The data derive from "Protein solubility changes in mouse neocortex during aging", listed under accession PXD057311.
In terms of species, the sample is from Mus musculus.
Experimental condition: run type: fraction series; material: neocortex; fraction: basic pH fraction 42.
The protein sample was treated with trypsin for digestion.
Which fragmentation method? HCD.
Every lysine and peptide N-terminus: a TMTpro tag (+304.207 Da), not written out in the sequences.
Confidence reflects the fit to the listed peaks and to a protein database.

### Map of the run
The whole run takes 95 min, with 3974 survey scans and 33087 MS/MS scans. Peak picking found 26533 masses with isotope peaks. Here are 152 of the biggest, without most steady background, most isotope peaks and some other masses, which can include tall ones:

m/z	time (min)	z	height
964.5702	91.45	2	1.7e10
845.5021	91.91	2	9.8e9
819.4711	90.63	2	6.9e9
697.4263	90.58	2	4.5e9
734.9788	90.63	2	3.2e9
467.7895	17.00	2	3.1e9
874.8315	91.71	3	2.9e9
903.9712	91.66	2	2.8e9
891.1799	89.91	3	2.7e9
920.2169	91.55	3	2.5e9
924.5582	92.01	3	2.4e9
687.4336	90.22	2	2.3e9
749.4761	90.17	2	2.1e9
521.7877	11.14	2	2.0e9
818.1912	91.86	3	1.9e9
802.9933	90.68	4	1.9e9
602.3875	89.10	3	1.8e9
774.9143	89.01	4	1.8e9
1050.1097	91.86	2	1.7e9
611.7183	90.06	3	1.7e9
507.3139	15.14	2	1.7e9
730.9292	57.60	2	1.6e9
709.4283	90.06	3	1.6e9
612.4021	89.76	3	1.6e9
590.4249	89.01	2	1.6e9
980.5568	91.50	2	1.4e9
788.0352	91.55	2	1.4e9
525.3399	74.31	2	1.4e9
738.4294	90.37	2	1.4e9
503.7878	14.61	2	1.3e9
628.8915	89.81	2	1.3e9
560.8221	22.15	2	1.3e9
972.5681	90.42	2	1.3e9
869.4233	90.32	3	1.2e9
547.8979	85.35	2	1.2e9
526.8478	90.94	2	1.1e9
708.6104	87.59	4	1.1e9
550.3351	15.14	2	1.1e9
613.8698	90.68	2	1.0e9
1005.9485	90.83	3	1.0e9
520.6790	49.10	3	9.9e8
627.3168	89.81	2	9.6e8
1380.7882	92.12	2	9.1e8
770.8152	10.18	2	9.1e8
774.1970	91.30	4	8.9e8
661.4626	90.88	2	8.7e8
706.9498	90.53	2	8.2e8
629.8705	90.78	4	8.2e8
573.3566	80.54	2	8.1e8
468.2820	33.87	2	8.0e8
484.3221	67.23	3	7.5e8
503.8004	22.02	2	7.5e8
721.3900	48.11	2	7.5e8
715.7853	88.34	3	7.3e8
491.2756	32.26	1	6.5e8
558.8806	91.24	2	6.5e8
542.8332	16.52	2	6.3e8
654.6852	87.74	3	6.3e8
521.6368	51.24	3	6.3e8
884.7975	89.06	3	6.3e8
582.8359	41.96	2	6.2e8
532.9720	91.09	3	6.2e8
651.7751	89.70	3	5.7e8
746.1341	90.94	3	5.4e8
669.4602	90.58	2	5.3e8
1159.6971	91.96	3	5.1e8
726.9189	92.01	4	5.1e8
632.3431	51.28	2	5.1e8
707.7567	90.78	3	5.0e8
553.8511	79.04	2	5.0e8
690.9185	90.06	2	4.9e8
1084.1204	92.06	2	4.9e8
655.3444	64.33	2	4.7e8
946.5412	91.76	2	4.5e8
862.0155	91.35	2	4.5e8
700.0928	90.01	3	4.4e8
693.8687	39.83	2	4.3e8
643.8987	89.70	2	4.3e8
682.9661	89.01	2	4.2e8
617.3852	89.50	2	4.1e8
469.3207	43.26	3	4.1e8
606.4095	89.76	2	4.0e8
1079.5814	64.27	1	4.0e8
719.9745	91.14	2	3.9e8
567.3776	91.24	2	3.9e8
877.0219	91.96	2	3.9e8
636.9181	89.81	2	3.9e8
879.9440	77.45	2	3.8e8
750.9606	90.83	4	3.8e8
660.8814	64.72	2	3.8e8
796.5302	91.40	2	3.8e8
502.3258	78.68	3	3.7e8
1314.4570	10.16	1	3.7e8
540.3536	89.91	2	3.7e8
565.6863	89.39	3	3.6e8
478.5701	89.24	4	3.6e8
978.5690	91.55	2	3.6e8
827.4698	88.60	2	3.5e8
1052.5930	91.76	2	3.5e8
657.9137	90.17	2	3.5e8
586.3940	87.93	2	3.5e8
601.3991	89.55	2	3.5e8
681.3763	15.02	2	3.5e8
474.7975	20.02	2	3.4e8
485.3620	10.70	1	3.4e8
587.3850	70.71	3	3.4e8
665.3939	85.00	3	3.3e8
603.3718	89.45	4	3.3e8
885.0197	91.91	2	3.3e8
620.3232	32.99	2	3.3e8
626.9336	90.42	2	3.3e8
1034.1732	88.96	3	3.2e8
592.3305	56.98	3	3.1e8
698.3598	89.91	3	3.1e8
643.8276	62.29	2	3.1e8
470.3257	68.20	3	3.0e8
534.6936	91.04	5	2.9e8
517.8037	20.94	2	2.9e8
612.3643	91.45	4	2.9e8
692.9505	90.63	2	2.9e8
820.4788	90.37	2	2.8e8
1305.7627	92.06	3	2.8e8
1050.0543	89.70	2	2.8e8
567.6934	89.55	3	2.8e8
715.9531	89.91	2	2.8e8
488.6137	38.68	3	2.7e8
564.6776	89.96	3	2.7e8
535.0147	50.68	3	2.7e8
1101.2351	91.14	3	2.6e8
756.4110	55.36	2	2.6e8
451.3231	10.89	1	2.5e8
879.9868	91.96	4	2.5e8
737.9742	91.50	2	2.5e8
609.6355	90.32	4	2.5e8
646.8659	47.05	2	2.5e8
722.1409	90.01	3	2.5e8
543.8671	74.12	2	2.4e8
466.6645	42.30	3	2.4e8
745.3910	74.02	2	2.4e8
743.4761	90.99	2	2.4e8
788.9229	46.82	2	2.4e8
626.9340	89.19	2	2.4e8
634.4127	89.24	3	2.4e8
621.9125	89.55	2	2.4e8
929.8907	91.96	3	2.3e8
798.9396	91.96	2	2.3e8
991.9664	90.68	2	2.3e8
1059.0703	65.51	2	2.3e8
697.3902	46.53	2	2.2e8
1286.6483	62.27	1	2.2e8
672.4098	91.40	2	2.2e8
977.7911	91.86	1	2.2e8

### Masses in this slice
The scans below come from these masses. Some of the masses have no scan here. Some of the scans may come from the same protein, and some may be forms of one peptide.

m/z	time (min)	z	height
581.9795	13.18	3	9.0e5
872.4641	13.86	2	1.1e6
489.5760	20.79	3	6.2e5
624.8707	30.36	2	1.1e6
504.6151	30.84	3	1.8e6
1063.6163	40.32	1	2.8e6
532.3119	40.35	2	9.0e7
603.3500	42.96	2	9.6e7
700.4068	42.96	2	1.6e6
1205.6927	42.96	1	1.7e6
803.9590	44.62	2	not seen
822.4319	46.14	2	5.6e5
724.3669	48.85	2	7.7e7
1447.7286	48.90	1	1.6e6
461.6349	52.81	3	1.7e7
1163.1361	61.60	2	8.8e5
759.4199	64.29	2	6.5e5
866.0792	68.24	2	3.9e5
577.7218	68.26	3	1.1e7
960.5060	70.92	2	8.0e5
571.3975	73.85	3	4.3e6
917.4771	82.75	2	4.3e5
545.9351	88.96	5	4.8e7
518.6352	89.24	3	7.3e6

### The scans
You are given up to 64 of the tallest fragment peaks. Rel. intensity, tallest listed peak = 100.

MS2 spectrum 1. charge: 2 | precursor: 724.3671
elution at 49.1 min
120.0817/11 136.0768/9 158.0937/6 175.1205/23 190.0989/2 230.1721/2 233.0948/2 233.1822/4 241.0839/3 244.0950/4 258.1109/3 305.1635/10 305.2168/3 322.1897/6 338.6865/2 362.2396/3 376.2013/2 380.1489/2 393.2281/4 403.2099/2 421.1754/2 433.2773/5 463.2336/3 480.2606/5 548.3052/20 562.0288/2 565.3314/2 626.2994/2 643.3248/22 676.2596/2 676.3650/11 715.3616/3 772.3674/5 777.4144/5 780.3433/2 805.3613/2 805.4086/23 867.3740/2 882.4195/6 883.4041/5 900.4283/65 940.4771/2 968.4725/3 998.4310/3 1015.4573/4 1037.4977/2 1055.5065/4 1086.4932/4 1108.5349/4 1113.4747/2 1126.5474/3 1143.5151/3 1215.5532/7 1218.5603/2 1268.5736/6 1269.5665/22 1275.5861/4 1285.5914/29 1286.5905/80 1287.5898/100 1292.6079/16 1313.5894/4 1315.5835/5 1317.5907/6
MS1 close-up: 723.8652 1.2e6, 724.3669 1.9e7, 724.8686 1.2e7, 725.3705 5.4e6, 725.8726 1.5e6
Assigned peaks:
175.1205  y1
322.1897  y2
393.2281  y3
480.2606  y4
643.3248  y5
772.3674  y6
900.4283  y7
1015.4573  y8
1086.4932  y9
362.2396  b1
433.2773  b2
548.3052  b3
676.3650  b4
805.4086  b5
968.4725  b6
1055.5065  b7
1126.5474  b8
158.0937  y1-NH3
305.1635  y2-NH3
376.2013  y3-NH3
463.2336  y4-NH3
626.2994  y5-NH3
882.4195  y7-H2O
883.4041  y7-NH3
998.4310  y8-NH3
1037.4977  b7-H2O
1108.5349  b8-H2O
777.4144  a5
940.4771  a6
715.3616  p-H2O 2+
244.0950  DQ internal
258.1109  QE internal
380.1489  EYS internal
421.1754  QEY internal
120.0817  imm F
136.0768  imm Y
305.2168  tag ion
Suggested sequence: GADQEYSAFR (prob. 99%)
Source protein: Glutamate receptor 2 (Gria2, P23819)

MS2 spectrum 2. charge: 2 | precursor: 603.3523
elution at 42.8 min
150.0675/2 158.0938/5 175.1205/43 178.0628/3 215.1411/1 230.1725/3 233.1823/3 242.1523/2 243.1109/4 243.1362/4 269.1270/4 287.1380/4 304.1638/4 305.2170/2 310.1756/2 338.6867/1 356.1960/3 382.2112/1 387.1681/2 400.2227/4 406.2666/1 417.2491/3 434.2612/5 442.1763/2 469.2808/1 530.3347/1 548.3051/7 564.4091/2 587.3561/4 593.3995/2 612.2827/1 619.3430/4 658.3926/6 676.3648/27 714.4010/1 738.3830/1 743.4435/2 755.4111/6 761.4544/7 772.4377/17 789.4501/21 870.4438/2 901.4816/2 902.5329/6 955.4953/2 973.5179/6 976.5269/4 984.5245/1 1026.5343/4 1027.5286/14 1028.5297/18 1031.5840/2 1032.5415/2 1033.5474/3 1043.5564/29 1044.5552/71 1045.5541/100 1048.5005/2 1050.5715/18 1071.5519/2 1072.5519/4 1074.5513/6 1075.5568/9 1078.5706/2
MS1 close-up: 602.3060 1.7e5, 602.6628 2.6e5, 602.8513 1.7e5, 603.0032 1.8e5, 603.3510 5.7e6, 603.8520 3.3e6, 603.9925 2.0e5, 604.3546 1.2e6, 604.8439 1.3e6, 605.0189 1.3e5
Assigned peaks:
175.1205  y1
304.1638  y2
417.2491  y3
530.3347  y4
587.3561  y5
658.3926  y6
772.4377  y7
434.2612  b1
548.3051  b2
619.3430  b3
676.3648  b4
789.4501  b5
902.5329  b6
1031.5840  b7
158.0938  y1-NH3
287.1380  y2-NH3
400.2227  y3-NH3
755.4111  y7-NH3
406.2666  a1
761.4544  a5
242.1523  AGL internal
243.1109  NAG internal
356.1960  NAGL internal
305.2170  tag ion
Suggested sequence: ENAGLLER (prob. 99%)
Source protein: IQ motif and Sec7 domain 1 (Iqsec1, A0A1D5RM83)

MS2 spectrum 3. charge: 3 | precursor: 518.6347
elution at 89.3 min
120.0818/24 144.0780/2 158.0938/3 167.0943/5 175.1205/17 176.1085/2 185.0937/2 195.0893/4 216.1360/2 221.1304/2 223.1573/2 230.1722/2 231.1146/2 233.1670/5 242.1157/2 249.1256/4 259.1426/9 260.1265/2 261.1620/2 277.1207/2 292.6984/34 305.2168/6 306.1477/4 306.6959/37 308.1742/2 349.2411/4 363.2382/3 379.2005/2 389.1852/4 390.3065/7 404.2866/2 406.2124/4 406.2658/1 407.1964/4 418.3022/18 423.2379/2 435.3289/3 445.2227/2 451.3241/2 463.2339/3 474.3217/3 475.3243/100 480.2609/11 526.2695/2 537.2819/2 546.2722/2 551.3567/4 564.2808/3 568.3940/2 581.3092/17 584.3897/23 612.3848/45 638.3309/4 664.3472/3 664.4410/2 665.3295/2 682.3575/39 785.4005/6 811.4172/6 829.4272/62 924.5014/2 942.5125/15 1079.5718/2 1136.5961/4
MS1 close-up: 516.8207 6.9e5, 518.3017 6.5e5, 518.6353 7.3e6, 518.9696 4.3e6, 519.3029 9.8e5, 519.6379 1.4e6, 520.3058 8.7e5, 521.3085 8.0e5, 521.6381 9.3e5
Assigned peaks:
175.1205  y1
423.2379  y3
480.2609  y4
581.3092  y5
682.3575  y6
829.4272  y7
942.5125  y8
1079.5718  y9
1136.5961  y10
418.3022  b1
475.3243  b2
612.3848  b3
306.6959  b3 2+
363.2382  b4 2+
158.0938  y1-NH3
259.1426  y2-NH3
406.2124  y3-NH3
463.2339  y4-NH3
564.2808  y5-NH3
664.3472  y6-H2O
665.3295  y6-NH3
811.4172  y7-H2O
924.5014  y8-H2O
390.3065  a1
584.3897  a3
167.0943  GH-CO internal
195.0893  GH internal
221.1304  FT-CO internal
231.1146  FT-H2O internal
233.1670  IF-CO internal
242.1157  TTG-H2O internal
249.1256  FT internal
260.1265  TTG internal
261.1620  IF internal
306.1477  TGF internal
308.1742  GHI internal
407.1964  FTTG internal
120.0818  imm F
305.2168  tag ion
Suggested sequence: LGHIFTTGFTR (prob. 99%)
Source protein: Isoform B of Coronin-6 (Coro6, Q920M5-2) (or a close relative)

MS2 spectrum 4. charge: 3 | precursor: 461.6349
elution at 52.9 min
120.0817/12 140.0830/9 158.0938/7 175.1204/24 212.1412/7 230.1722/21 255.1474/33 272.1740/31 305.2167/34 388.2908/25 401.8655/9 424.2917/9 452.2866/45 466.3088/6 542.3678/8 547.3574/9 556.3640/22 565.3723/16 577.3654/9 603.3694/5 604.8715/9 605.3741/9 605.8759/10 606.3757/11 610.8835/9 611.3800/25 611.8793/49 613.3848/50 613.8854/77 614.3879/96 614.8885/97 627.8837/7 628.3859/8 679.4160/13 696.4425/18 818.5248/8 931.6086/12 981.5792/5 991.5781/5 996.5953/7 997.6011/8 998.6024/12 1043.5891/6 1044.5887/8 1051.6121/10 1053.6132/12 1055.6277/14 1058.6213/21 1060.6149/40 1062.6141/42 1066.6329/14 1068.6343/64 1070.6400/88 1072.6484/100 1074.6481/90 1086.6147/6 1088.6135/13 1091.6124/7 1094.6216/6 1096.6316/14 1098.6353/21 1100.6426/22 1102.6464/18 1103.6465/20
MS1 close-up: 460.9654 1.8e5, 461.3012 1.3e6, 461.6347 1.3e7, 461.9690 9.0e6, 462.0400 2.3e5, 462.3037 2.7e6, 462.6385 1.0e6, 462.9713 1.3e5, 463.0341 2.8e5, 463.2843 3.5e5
Assigned peaks:
175.1204  y1
818.5248  y6
931.6086  y7
466.3088  y7 2+
452.2866  b1
565.3723  b2
604.8715  b7 2+
158.0938  y1-NH3
547.3574  b2-H2O
424.2917  a1
120.0817  imm F
305.2167  tag ion
605.3741  b7 2+ 13C
605.8759  b7 2+ 13C2
606.3757  b7 2+ 13C3
Suggested sequence: FLRAFRLR (prob. 40%)
Source protein: Nicotinate phosphoribosyltransferase (Naprt, Q8CC86), if the peptide is right

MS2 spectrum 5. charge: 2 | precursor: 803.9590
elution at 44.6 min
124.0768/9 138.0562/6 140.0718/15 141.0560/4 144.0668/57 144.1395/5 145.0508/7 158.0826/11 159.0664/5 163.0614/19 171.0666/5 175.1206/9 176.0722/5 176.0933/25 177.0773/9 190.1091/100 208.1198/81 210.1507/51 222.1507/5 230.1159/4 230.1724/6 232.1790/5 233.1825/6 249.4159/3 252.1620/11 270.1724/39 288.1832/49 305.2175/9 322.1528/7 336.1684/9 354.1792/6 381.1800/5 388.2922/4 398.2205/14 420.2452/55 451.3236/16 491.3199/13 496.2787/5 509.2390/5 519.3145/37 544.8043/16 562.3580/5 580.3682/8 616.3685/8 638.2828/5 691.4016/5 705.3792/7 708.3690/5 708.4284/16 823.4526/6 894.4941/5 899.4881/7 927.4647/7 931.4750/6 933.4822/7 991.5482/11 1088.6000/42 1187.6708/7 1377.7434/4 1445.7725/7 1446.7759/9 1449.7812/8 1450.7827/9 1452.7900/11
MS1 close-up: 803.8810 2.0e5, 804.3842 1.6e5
Assigned peaks:
451.3236  y1
580.3682  y2
708.4284  y3
823.4526  y4
894.4941  y5
991.5482  y6
496.2787  y6 2+
1088.6000  y7
544.8043  y7 2+
1187.6708  y8
420.2452  b1
519.3145  b2
616.3685  b3
899.4881  b6
562.3580  y2-H2O
691.4016  y3-NH3
491.3199  a2
381.1800  PPAD internal
509.2390  PPADQ internal
638.2828  PPADQE internal
305.2175  tag ion
Suggested sequence: DVPPADQEK (prob. 99%)
Source protein: Serine/threonine-protein phosphatase 2A 56 kDa regulatory subunit gamma isoform (Ppp2r5c, Q60996)

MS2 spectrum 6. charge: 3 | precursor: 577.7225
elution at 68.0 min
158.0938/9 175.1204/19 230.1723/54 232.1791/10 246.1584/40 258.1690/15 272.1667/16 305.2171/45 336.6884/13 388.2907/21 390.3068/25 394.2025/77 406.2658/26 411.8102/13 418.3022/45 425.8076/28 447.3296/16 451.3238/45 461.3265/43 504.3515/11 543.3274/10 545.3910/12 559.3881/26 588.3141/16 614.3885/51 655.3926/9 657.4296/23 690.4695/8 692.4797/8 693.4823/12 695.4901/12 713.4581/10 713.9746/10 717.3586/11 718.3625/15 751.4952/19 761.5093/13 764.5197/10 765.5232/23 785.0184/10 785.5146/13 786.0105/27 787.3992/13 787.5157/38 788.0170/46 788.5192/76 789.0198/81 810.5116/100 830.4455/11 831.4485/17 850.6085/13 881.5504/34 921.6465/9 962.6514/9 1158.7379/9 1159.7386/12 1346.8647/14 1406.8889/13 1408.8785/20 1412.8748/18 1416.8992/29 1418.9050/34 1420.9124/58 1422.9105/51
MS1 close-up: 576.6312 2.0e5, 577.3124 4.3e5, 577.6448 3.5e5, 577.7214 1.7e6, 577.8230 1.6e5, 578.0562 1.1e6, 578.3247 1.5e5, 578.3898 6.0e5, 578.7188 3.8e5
Assigned peaks:
451.3238  y1
614.3885  y2
713.4581  y3
810.5116  y4
881.5504  y5
657.4296  y6 2+
418.3022  b1
850.6085  b2
425.8076  b2 2+
921.6465  b3
461.3265  b3 2+
559.3881  b5 2+
390.3068  a1
305.2171  tag ion
Suggested sequence: IKAPVYK (prob. 99%)
Source protein: Phenylalanine--tRNA ligase beta subunit (Farsb, Q9WUA2)
Further peaks fit a co-eluting peptide: THEDILENLDAR (3+), giving y1 175.1204, y2 246.1584, b2 543.3274, y5 588.3141, y6 717.3586, b4 787.3992, y7 830.4455

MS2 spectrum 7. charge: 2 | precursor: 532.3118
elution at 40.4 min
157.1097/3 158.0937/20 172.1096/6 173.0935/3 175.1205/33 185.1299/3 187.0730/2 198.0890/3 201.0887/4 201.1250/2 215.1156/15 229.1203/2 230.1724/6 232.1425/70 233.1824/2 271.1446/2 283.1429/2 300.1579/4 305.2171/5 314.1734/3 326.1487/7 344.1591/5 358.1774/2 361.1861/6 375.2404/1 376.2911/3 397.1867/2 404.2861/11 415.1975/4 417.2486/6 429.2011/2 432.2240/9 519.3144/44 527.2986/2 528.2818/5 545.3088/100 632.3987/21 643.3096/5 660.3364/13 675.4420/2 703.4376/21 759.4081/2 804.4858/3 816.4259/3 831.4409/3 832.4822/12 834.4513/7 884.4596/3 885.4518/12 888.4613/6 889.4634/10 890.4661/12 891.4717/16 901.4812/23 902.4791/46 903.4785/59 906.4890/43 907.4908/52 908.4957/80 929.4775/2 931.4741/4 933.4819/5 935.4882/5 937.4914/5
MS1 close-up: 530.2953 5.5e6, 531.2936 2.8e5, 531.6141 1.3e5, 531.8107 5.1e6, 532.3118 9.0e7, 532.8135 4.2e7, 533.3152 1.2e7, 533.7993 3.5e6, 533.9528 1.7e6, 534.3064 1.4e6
Assigned peaks:
175.1205  y1
232.1425  y2
361.1861  y3
432.2240  y4
545.3088  y5
660.3364  y6
404.2861  b1
519.3144  b2
632.3987  b3
703.4376  b4
832.4822  b5
157.1097  y1-H2O
158.0937  y1-NH3
215.1156  y2-NH3
344.1591  y3-NH3
415.1975  y4-NH3
527.2986  y5-H2O
528.2818  y5-NH3
643.3096  y6-NH3
376.2911  a1
675.4420  a4
804.4858  a5
173.0935  AE-CO internal
185.1299  IA internal
187.0730  EG internal
201.0887  AE internal
201.1250  DI-CO internal
229.1203  DI internal
300.1579  DIA internal
314.1734  IAE internal
429.2011  DIAE internal
305.2171  tag ion
Suggested sequence: VDIAEGR (prob. 99%)
Source protein: Eukaryotic translation initiation factor 4H (Eif4h, Q9WUK2)

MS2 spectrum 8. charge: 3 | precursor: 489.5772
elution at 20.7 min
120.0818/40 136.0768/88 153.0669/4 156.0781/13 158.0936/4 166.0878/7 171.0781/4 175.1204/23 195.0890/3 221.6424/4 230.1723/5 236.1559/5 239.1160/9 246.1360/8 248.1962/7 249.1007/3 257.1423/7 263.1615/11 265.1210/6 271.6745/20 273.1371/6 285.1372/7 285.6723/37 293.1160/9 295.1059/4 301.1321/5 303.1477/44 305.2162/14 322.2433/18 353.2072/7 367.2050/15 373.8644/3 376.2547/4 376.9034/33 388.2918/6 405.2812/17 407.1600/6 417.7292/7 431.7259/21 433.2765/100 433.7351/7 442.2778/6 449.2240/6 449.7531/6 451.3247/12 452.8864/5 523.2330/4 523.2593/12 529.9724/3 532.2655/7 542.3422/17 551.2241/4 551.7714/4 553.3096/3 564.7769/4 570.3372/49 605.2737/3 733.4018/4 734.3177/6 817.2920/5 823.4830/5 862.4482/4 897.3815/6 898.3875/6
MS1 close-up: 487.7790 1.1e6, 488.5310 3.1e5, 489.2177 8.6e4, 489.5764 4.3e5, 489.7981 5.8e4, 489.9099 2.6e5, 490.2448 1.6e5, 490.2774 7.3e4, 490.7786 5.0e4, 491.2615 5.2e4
Assigned peaks:
166.0878  y1
303.1477  y2
605.2737  y5
734.3177  y6
897.3815  y7
433.2765  b1
570.3372  b2
285.6723  b2 2+
733.4018  b3
367.2050  b3 2+
862.4482  b4
431.7259  b4 2+
532.2655  b6 2+
285.1372  y2-H2O
553.3096  b2-NH3
523.2593  b6-H2O 2+
405.2812  a1
542.3422  a2
239.1160  TH internal
265.1210  YE-CO internal
273.1371  HY-CO internal
293.1160  YE internal
301.1321  HY internal
407.1600  YEN internal
120.0818  imm F
136.0768  imm Y
305.2162  tag ion
Suggested sequence: QHYENSTHF (prob. 99%)
Source protein: Calcium/manganese antiporter SLC30A10 (Slc30a10, Q3UVU3)

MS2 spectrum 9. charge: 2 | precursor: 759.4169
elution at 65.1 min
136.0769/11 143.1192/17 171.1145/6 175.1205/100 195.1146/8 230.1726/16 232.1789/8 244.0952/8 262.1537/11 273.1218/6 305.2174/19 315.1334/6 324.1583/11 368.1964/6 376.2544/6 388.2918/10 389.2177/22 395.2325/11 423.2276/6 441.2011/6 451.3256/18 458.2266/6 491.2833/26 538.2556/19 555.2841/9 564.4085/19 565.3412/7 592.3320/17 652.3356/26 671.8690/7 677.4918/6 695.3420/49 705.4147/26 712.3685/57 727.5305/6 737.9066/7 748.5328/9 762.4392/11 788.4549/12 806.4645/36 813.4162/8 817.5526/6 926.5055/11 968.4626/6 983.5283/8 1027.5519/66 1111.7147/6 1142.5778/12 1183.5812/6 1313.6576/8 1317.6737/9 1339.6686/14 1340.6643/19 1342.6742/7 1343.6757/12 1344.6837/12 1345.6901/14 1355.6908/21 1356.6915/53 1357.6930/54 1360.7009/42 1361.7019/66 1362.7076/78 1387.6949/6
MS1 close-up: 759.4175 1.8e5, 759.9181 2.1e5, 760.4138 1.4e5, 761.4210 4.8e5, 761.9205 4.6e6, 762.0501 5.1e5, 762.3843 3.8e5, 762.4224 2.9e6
Assigned peaks:
175.1205  y1
389.2177  y3
712.3685  y6
813.4162  y7
926.5055  y8
1027.5519  y9
1142.5778  y10
376.2544  b1
491.2833  b2
592.3320  b3
705.4147  b4
806.4645  b5
273.1218  y2-NH3
695.3420  y6-NH3
788.4549  b5-H2O
324.1583  PPE internal
423.2276  PPEV internal
441.2011  PEVD internal
538.2556  PPEVD internal
305.2174  tag ion
Suggested sequence: ADTLTPPEVDR (prob. 99%)
Source protein: Septin-4 (Septin4, P28661)

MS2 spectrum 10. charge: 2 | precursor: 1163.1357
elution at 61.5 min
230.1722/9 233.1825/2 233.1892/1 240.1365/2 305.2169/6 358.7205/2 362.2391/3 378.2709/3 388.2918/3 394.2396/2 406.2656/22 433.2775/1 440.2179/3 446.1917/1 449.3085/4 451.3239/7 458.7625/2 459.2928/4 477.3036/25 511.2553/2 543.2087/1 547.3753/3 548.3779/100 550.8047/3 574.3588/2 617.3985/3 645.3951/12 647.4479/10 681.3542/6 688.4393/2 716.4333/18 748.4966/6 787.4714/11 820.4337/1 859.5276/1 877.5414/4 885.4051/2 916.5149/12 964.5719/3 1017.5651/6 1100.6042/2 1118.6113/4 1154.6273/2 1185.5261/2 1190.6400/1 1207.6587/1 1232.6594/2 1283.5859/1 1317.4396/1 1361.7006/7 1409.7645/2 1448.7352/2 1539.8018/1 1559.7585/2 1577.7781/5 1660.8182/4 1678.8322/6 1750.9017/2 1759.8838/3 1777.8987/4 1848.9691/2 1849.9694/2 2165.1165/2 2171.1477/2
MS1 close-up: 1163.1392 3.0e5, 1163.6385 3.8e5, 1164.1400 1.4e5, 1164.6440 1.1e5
Assigned peaks:
451.3239  y1
548.3779  y2
647.4479  y3
748.4966  y4
877.5414  y5
964.5719  y6
1207.6587  y8
1409.7645  y10
1848.9691  y15
406.2656  b1
477.3036  b2
574.3588  b3
645.3951  b4
716.4333  b5
787.4714  b6
916.5149  b7
1017.5651  b8
1118.6113  b9
1232.6594  b10
1361.7006  b11
1448.7352  b12
1577.7781  b13
1678.8322  b14
1777.8987  b15
859.5276  y5-H2O
1190.6400  y8-NH3
459.2928  b2-H2O
1100.6042  b9-H2O
1559.7585  b13-H2O
1660.8182  b14-H2O
1759.8838  b15-H2O
378.2709  a1
449.3085  a2
617.3985  a4
688.4393  a5
1154.6273  p-NH3 2+
240.1365  APA internal
440.2179  PAAAE internal
446.1917  ETTN internal
305.2169  tag ion
1849.9694  y15 13C
Suggested sequence: TAPAAAETTNESETVPK (prob. 99%)
Source protein: Centriolar coiled-coil protein of 110 kDa (Ccp110, Q7TSH4)

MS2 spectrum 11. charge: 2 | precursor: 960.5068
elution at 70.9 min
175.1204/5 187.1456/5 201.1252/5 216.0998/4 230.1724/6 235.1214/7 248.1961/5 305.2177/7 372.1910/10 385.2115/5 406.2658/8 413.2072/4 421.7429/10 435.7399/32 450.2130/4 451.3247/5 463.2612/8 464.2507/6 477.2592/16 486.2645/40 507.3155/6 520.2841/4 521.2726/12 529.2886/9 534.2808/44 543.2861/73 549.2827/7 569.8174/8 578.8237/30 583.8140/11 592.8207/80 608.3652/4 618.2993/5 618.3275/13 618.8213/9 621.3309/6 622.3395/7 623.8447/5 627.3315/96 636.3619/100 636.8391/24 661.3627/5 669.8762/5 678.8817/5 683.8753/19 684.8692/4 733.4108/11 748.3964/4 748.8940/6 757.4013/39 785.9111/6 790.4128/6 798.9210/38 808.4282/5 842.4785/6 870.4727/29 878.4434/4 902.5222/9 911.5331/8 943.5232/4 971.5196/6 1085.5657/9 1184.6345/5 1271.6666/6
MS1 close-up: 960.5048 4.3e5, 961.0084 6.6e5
Assigned peaks:
406.2658  b1
507.3155  b2
636.3619  b3
733.4108  b4
870.4727  b5
971.5196  b6
1085.5657  b7
543.2861  b7 2+
1184.6345  b8
592.8207  b8 2+
1271.6666  b9
757.4013  b11 2+
534.2808  b7-H2O 2+
583.8140  b8-H2O 2+
627.3315  b9-H2O 2+
683.8753  b10-H2O 2+
748.3964  b11-H2O 2+
748.8940  b11-NH3 2+
798.9210  b12-H2O 2+
608.3652  a3
842.4785  a5
943.5232  a6
201.1252  SI internal
216.0998  TN internal
235.1214  PH internal
450.2130  PHTN internal
549.2827  PHTNV internal
305.2177  tag ion
Suggested sequence: TTEPHTNVSIETISS (prob. 99%)
Source protein: GA-binding protein subunit beta-2 (Gabpb2, P81069)

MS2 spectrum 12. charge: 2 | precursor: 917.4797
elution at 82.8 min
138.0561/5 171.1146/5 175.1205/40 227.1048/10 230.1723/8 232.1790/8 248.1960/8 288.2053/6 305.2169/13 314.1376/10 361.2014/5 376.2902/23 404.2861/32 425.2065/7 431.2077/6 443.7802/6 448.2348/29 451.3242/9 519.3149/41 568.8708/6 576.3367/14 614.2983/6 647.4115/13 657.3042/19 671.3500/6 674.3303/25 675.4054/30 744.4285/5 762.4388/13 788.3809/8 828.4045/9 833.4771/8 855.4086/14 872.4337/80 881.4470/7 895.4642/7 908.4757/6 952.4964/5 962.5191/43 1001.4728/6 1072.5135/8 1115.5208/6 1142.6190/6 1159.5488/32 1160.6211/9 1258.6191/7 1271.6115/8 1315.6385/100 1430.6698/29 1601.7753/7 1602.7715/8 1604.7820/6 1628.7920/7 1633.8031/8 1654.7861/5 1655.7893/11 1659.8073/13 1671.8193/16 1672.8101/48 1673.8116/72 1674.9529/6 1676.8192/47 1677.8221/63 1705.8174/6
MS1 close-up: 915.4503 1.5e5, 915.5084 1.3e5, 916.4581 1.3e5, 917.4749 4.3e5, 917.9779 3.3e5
Assigned peaks:
175.1205  y1
361.2014  y2
448.2348  y3
674.3303  y5
872.4337  y7
1001.4728  y8
1072.5135  y9
1159.5488  y10
1258.6191  y11
1315.6385  y12
1430.6698  y13
404.2861  b1
519.3149  b2
576.3367  b3
675.4054  b4
762.4388  b5
833.4771  b6
962.5191  b7
1160.6211  b9
431.2077  y3-NH3
657.3042  y5-NH3
855.4086  y7-NH3
744.4285  b5-H2O
1142.6190  b9-H2O
376.2902  a1
647.4115  a4
908.4757  p-H2O 2+
227.1048  EP internal
314.1376  PES internal
425.2065  EPTP internal
305.2169  tag ion
Suggested sequence: VDGVSAEPTPESWR (prob. 99%)
Source protein: Long-chain fatty acid transport protein 2 (Slc27a2, O35488)

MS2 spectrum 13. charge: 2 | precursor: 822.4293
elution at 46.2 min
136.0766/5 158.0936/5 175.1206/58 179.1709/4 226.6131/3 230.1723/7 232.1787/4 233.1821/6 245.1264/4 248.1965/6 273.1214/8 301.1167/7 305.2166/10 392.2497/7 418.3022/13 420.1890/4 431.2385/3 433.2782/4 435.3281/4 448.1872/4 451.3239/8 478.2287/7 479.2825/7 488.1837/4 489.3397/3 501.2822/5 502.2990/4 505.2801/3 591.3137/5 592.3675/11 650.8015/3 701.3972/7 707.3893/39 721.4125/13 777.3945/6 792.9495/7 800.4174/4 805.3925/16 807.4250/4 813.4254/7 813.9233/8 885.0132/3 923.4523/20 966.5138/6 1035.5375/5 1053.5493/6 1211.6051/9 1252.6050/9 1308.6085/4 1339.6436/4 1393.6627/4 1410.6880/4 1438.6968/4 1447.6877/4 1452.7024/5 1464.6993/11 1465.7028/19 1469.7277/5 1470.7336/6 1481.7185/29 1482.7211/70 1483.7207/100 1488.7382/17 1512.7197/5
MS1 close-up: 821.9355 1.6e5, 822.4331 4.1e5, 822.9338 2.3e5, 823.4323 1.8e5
Assigned peaks:
175.1206  y1
478.2287  y4
591.3137  y5
923.4523  y9
1252.6050  y12
392.2497  b1
479.2825  b2
592.3675  b3
721.4125  b4
966.5138  b7
1053.5493  b8
1469.7277  b12
158.0936  y1-NH3
273.1214  y2-NH3
1035.5375  b8-H2O
813.4254  p-H2O 2+
813.9233  p-NH3 2+
305.2166  tag ion
1470.7336  b12 13C
Suggested sequence: SSLETGSSLSTDR (prob. 99%)
Source protein: IQ motif and Sec7 domain 1 (Iqsec1, A0A1D5RM83)

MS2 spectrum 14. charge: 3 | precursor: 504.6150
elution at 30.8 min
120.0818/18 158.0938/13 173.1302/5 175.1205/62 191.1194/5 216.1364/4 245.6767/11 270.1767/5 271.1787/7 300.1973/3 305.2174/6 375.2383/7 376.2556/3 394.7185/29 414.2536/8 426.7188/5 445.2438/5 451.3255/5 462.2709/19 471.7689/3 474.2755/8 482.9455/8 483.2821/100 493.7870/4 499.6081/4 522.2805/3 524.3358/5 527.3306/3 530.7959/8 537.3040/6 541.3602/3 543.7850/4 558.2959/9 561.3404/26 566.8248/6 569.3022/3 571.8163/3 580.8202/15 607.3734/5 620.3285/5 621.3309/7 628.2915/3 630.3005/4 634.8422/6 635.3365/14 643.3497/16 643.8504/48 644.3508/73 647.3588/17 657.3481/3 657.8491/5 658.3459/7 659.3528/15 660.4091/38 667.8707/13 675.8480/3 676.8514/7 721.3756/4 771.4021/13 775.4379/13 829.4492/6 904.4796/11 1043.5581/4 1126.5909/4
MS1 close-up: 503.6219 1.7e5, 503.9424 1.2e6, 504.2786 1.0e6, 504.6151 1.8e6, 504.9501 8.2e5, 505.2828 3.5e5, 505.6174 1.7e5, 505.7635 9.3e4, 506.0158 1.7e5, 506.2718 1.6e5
Assigned peaks:
175.1205  y1
375.2383  y3
462.2709  y4
561.3404  y5
660.4091  y6
775.4379  y7
904.4796  y8
530.7959  y9 2+
426.7188  b4 2+
569.3022  b7 2+
158.0938  y1-NH3
271.1787  y2-NH3
445.2438  y4-NH3
1043.5581  y9-NH3
522.2805  y9-NH3 2+
483.2821  p-CH4SO 3+
305.2174  tag ion
Suggested sequence: M[+15.9949]REDVVSSIR (prob. 99%)
Source protein: Mitochondrial import receptor subunit TOM5 homolog (Tomm5, B1AXP6)

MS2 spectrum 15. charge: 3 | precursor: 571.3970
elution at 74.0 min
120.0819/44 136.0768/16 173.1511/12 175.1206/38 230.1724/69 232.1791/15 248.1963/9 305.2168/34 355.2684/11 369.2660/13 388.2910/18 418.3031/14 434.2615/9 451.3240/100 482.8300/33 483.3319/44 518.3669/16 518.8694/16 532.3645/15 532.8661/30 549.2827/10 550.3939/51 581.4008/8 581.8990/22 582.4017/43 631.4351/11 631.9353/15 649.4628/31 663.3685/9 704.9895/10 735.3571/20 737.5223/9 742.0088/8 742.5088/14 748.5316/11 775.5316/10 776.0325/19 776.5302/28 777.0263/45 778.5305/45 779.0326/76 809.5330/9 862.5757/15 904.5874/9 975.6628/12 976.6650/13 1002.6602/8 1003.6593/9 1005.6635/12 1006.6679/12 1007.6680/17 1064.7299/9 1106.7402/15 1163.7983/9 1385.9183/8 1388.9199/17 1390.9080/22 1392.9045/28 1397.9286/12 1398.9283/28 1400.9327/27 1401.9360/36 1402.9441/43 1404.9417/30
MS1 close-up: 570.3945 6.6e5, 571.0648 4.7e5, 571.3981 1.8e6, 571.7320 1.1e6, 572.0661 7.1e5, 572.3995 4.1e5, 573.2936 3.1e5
Assigned peaks:
451.3240  y1
550.3939  y2
649.4628  y3
748.5316  y4
862.5757  y5
975.6628  y6
737.5223  b1
369.2660  b1 2+
482.8300  b3 2+
532.3645  b4 2+
581.8990  b5 2+
631.4351  b6 2+
305.2168  tag ion
631.9353  b6 2+ 13C
976.6650  y6 13C
Suggested sequence: KLNVVVK (prob. 99%)
Source protein: Tissue factor (F3, P20352)

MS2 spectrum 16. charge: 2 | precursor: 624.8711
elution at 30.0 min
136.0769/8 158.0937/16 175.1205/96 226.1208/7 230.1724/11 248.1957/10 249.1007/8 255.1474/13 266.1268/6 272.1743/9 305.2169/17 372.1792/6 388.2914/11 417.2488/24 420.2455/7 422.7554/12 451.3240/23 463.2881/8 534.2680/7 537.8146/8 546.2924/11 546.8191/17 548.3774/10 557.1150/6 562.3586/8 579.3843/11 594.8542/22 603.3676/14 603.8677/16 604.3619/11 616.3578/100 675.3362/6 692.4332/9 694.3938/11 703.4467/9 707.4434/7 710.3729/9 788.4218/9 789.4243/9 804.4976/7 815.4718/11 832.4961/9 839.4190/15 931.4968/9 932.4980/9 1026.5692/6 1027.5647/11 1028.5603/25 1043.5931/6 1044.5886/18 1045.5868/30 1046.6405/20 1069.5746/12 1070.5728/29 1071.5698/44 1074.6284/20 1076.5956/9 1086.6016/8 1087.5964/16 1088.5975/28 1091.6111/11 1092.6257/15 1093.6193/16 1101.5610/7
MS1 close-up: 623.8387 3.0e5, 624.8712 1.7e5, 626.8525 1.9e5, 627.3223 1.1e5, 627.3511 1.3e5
Assigned peaks:
175.1205  y1
417.2488  y3
546.2924  y4
675.3362  y5
788.4218  y6
703.4467  b3
832.4961  b4
1074.6284  b6
537.8146  b6 2+
158.0937  y1-NH3
815.4718  b4-NH3
804.4976  a4
616.3578  p-NH3 2+
372.1792  IEE internal
305.2169  tag ion
789.4243  y6 13C
Suggested sequence: RIEELER (prob. 50%); RLEELER (prob. 35%); RLEEIER (prob. 5%)
I/L variants: identical fragment masses.
Source protein: IQ motif and Sec7 domain 1 (Iqsec1, A0A1D5RM83) (or a close relative)

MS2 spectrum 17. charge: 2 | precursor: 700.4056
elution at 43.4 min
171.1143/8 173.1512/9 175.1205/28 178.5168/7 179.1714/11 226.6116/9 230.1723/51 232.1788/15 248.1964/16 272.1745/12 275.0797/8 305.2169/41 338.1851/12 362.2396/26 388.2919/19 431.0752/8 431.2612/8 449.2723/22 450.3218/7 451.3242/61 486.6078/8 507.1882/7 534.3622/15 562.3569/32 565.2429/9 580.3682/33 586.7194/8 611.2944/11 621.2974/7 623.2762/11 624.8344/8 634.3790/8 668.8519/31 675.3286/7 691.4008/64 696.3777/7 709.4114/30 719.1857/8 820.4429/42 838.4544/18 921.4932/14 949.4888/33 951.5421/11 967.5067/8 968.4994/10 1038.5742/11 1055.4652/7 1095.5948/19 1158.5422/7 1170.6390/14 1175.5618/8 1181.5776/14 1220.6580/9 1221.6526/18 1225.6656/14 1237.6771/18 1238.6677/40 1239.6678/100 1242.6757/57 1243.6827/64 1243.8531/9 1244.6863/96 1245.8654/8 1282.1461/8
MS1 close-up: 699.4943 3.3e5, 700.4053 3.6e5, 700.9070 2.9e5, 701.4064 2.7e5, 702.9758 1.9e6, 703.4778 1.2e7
Assigned peaks:
451.3242  y1
580.3682  y2
709.4114  y3
838.4544  y4
951.5421  y5
1038.5742  y6
362.2396  b1
449.2723  b2
562.3569  b3
691.4008  b4
820.4429  b5
949.4888  b6
431.2612  b2-H2O
534.3622  a3
921.4932  a6
305.2169  tag ion
Suggested sequence: GSLEEEK (prob. 99%)
Source protein: Nuclear mitotic apparatus protein 1 (Numa1, E9Q7G0)

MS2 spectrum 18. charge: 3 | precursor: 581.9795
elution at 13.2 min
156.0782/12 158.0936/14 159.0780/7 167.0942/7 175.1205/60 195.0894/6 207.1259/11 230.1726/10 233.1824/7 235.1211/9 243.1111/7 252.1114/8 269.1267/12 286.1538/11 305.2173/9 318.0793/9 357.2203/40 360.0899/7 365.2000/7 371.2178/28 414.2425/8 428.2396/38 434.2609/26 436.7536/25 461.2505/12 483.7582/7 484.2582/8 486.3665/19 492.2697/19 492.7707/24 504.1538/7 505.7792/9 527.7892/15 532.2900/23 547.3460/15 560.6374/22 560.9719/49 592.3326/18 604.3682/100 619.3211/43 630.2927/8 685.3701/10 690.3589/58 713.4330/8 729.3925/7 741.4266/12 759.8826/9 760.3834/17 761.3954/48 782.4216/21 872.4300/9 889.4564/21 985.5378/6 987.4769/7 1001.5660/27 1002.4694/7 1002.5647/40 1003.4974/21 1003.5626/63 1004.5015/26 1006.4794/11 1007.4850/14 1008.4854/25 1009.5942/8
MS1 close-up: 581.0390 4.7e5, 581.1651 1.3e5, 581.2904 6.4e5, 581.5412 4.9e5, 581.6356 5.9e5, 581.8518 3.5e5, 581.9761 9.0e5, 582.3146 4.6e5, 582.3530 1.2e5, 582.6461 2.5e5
Assigned peaks:
175.1205  y1
461.2505  y4
532.2900  y5
619.3211  y6
690.3589  y7
761.3954  y8
889.4564  y9
1003.4974  y10
434.2609  b1
547.3460  b2
604.3682  b3
741.4266  b4
371.2178  b4 2+
428.2396  b5 2+
492.2697  b6 2+
527.7892  b7 2+
158.0936  y1-NH3
286.1538  y2-NH3
872.4300  y9-NH3
483.7582  b6-NH3 2+
713.4330  a4
159.0780  AS internal
167.0942  GH-CO internal
195.0894  GH internal
243.1111  NQ internal
252.1114  HN internal
305.2173  tag ion
484.2582  b6-NH3 2+ 13C
1004.5015  y10 13C
Suggested sequence: ELGHNQAASASAQR (prob. 99%)
Source protein: Nuclear mitotic apparatus protein 1 (Numa1, E9Q7G0)

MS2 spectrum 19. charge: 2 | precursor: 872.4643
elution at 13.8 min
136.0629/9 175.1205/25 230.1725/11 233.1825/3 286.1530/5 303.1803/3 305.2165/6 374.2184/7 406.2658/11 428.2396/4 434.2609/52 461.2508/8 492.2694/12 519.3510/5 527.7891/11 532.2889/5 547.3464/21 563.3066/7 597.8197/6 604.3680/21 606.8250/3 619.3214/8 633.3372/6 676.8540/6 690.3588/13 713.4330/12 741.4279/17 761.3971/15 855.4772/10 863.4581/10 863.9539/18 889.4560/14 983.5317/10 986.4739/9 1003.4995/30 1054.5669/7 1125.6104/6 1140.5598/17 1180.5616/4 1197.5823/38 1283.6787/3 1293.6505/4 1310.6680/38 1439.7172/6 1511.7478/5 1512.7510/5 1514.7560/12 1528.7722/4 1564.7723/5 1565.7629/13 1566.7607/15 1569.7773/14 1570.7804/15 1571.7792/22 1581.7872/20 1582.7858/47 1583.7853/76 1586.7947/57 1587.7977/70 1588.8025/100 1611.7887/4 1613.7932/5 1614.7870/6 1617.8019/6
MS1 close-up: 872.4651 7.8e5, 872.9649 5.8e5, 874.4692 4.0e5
Same neutral mass as scan 18, at another charge. Recurring here: that scan's y1, y4, y5, y6, y7, y8, y9 and y10.
Assigned peaks:
175.1205  y1
303.1803  y2
374.2184  y3
461.2508  y4
532.2889  y5
619.3214  y6
690.3588  y7
761.3971  y8
889.4560  y9
1003.4995  y10
1140.5598  y11
1197.5823  y12
1310.6680  y13
434.2609  b1
547.3464  b2
604.3680  b3
741.4279  b4
855.4772  b5
983.5317  b6
1054.5669  b7
527.7891  b7 2+
1125.6104  b8
563.3066  b8 2+
606.8250  b9 2+
1283.6787  b10
286.1530  y2-NH3
986.4739  y10-NH3
1180.5616  y12-NH3
1293.6505  y13-NH3
597.8197  b9-H2O 2+
633.3372  b10-H2O 2+
676.8540  b11-H2O 2+
406.2658  a1
519.3510  a2
713.4330  a4
863.4581  p-H2O 2+
863.9539  p-NH3 2+
305.2165  tag ion
Suggested sequence: ELGHNQAASASAQR (prob. 99%)
Source protein: Nuclear mitotic apparatus protein 1 (Numa1, E9Q7G0)

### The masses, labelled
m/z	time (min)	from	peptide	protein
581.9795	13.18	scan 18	ELGHNQAASASAQR	Numa1
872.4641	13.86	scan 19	ELGHNQAASASAQR	Numa1
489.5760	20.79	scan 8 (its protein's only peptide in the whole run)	QHYENSTHF	Slc30a10 (rests on one peptide)
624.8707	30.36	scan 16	RIEELER (I or L uncertain)	Iqsec1 (or a close relative)
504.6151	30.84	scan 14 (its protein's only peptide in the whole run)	M[+15.9949]REDVVSSIR	Tomm5 (rests on one peptide)
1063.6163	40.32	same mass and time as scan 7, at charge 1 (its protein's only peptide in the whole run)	VDIAEGR	Eif4h (rests on one peptide)
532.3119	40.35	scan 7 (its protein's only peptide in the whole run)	VDIAEGR	Eif4h (rests on one peptide)
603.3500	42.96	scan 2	ENAGLLER	Iqsec1
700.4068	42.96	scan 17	GSLEEEK	Numa1
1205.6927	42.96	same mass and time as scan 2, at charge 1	ENAGLLER	Iqsec1
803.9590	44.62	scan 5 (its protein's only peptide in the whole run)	DVPPADQEK	Ppp2r5c (rests on one peptide)
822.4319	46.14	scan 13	SSLETGSSLSTDR	Iqsec1
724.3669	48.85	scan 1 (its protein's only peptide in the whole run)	GADQEYSAFR	Gria2 (rests on one peptide)
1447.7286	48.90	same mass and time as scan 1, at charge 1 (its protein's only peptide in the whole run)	GADQEYSAFR	Gria2 (rests on one peptide)
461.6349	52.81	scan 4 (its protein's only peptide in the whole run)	FLRAFRLR (only a guess)	Naprt, if the peptide is right (rests on one peptide)
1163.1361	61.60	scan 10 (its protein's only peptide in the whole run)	TAPAAAETTNESETVPK	Ccp110 (rests on one peptide)
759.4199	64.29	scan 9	ADTLTPPEVDR	Septin4
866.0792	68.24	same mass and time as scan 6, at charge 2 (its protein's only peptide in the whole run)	IKAPVYK	Farsb (rests on one peptide)
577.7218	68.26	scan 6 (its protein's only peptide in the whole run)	IKAPVYK	Farsb (rests on one peptide)
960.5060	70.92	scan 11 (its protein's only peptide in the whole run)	TTEPHTNVSIETISS	Gabpb2 (rests on one peptide)
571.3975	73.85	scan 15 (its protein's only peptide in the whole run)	KLNVVVK	F3 (rests on one peptide)
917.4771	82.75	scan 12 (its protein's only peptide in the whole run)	VDGVSAEPTPESWR	Slc27a2 (rests on one peptide)
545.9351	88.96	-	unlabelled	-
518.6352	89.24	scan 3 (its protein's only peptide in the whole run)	LGHIFTTGFTR	Coro6 (or a close relative) (rests on one peptide)

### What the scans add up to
- Scans 2, 13 and 16: 3 peptides of IQ motif and Sec7 domain 1 (Iqsec1, A0A1D5RM83). These scans cover residues 35-41, 49-56 and 98-110 of its 1051 residues. 1 of the peptides could also come from a close relative.
- Scans 17, 18 and 19: 2 peptides of Nuclear mitotic apparatus protein 1 (Numa1, E9Q7G0). These scans cover residues 710-716 and 1173-1186 of its 2094 residues.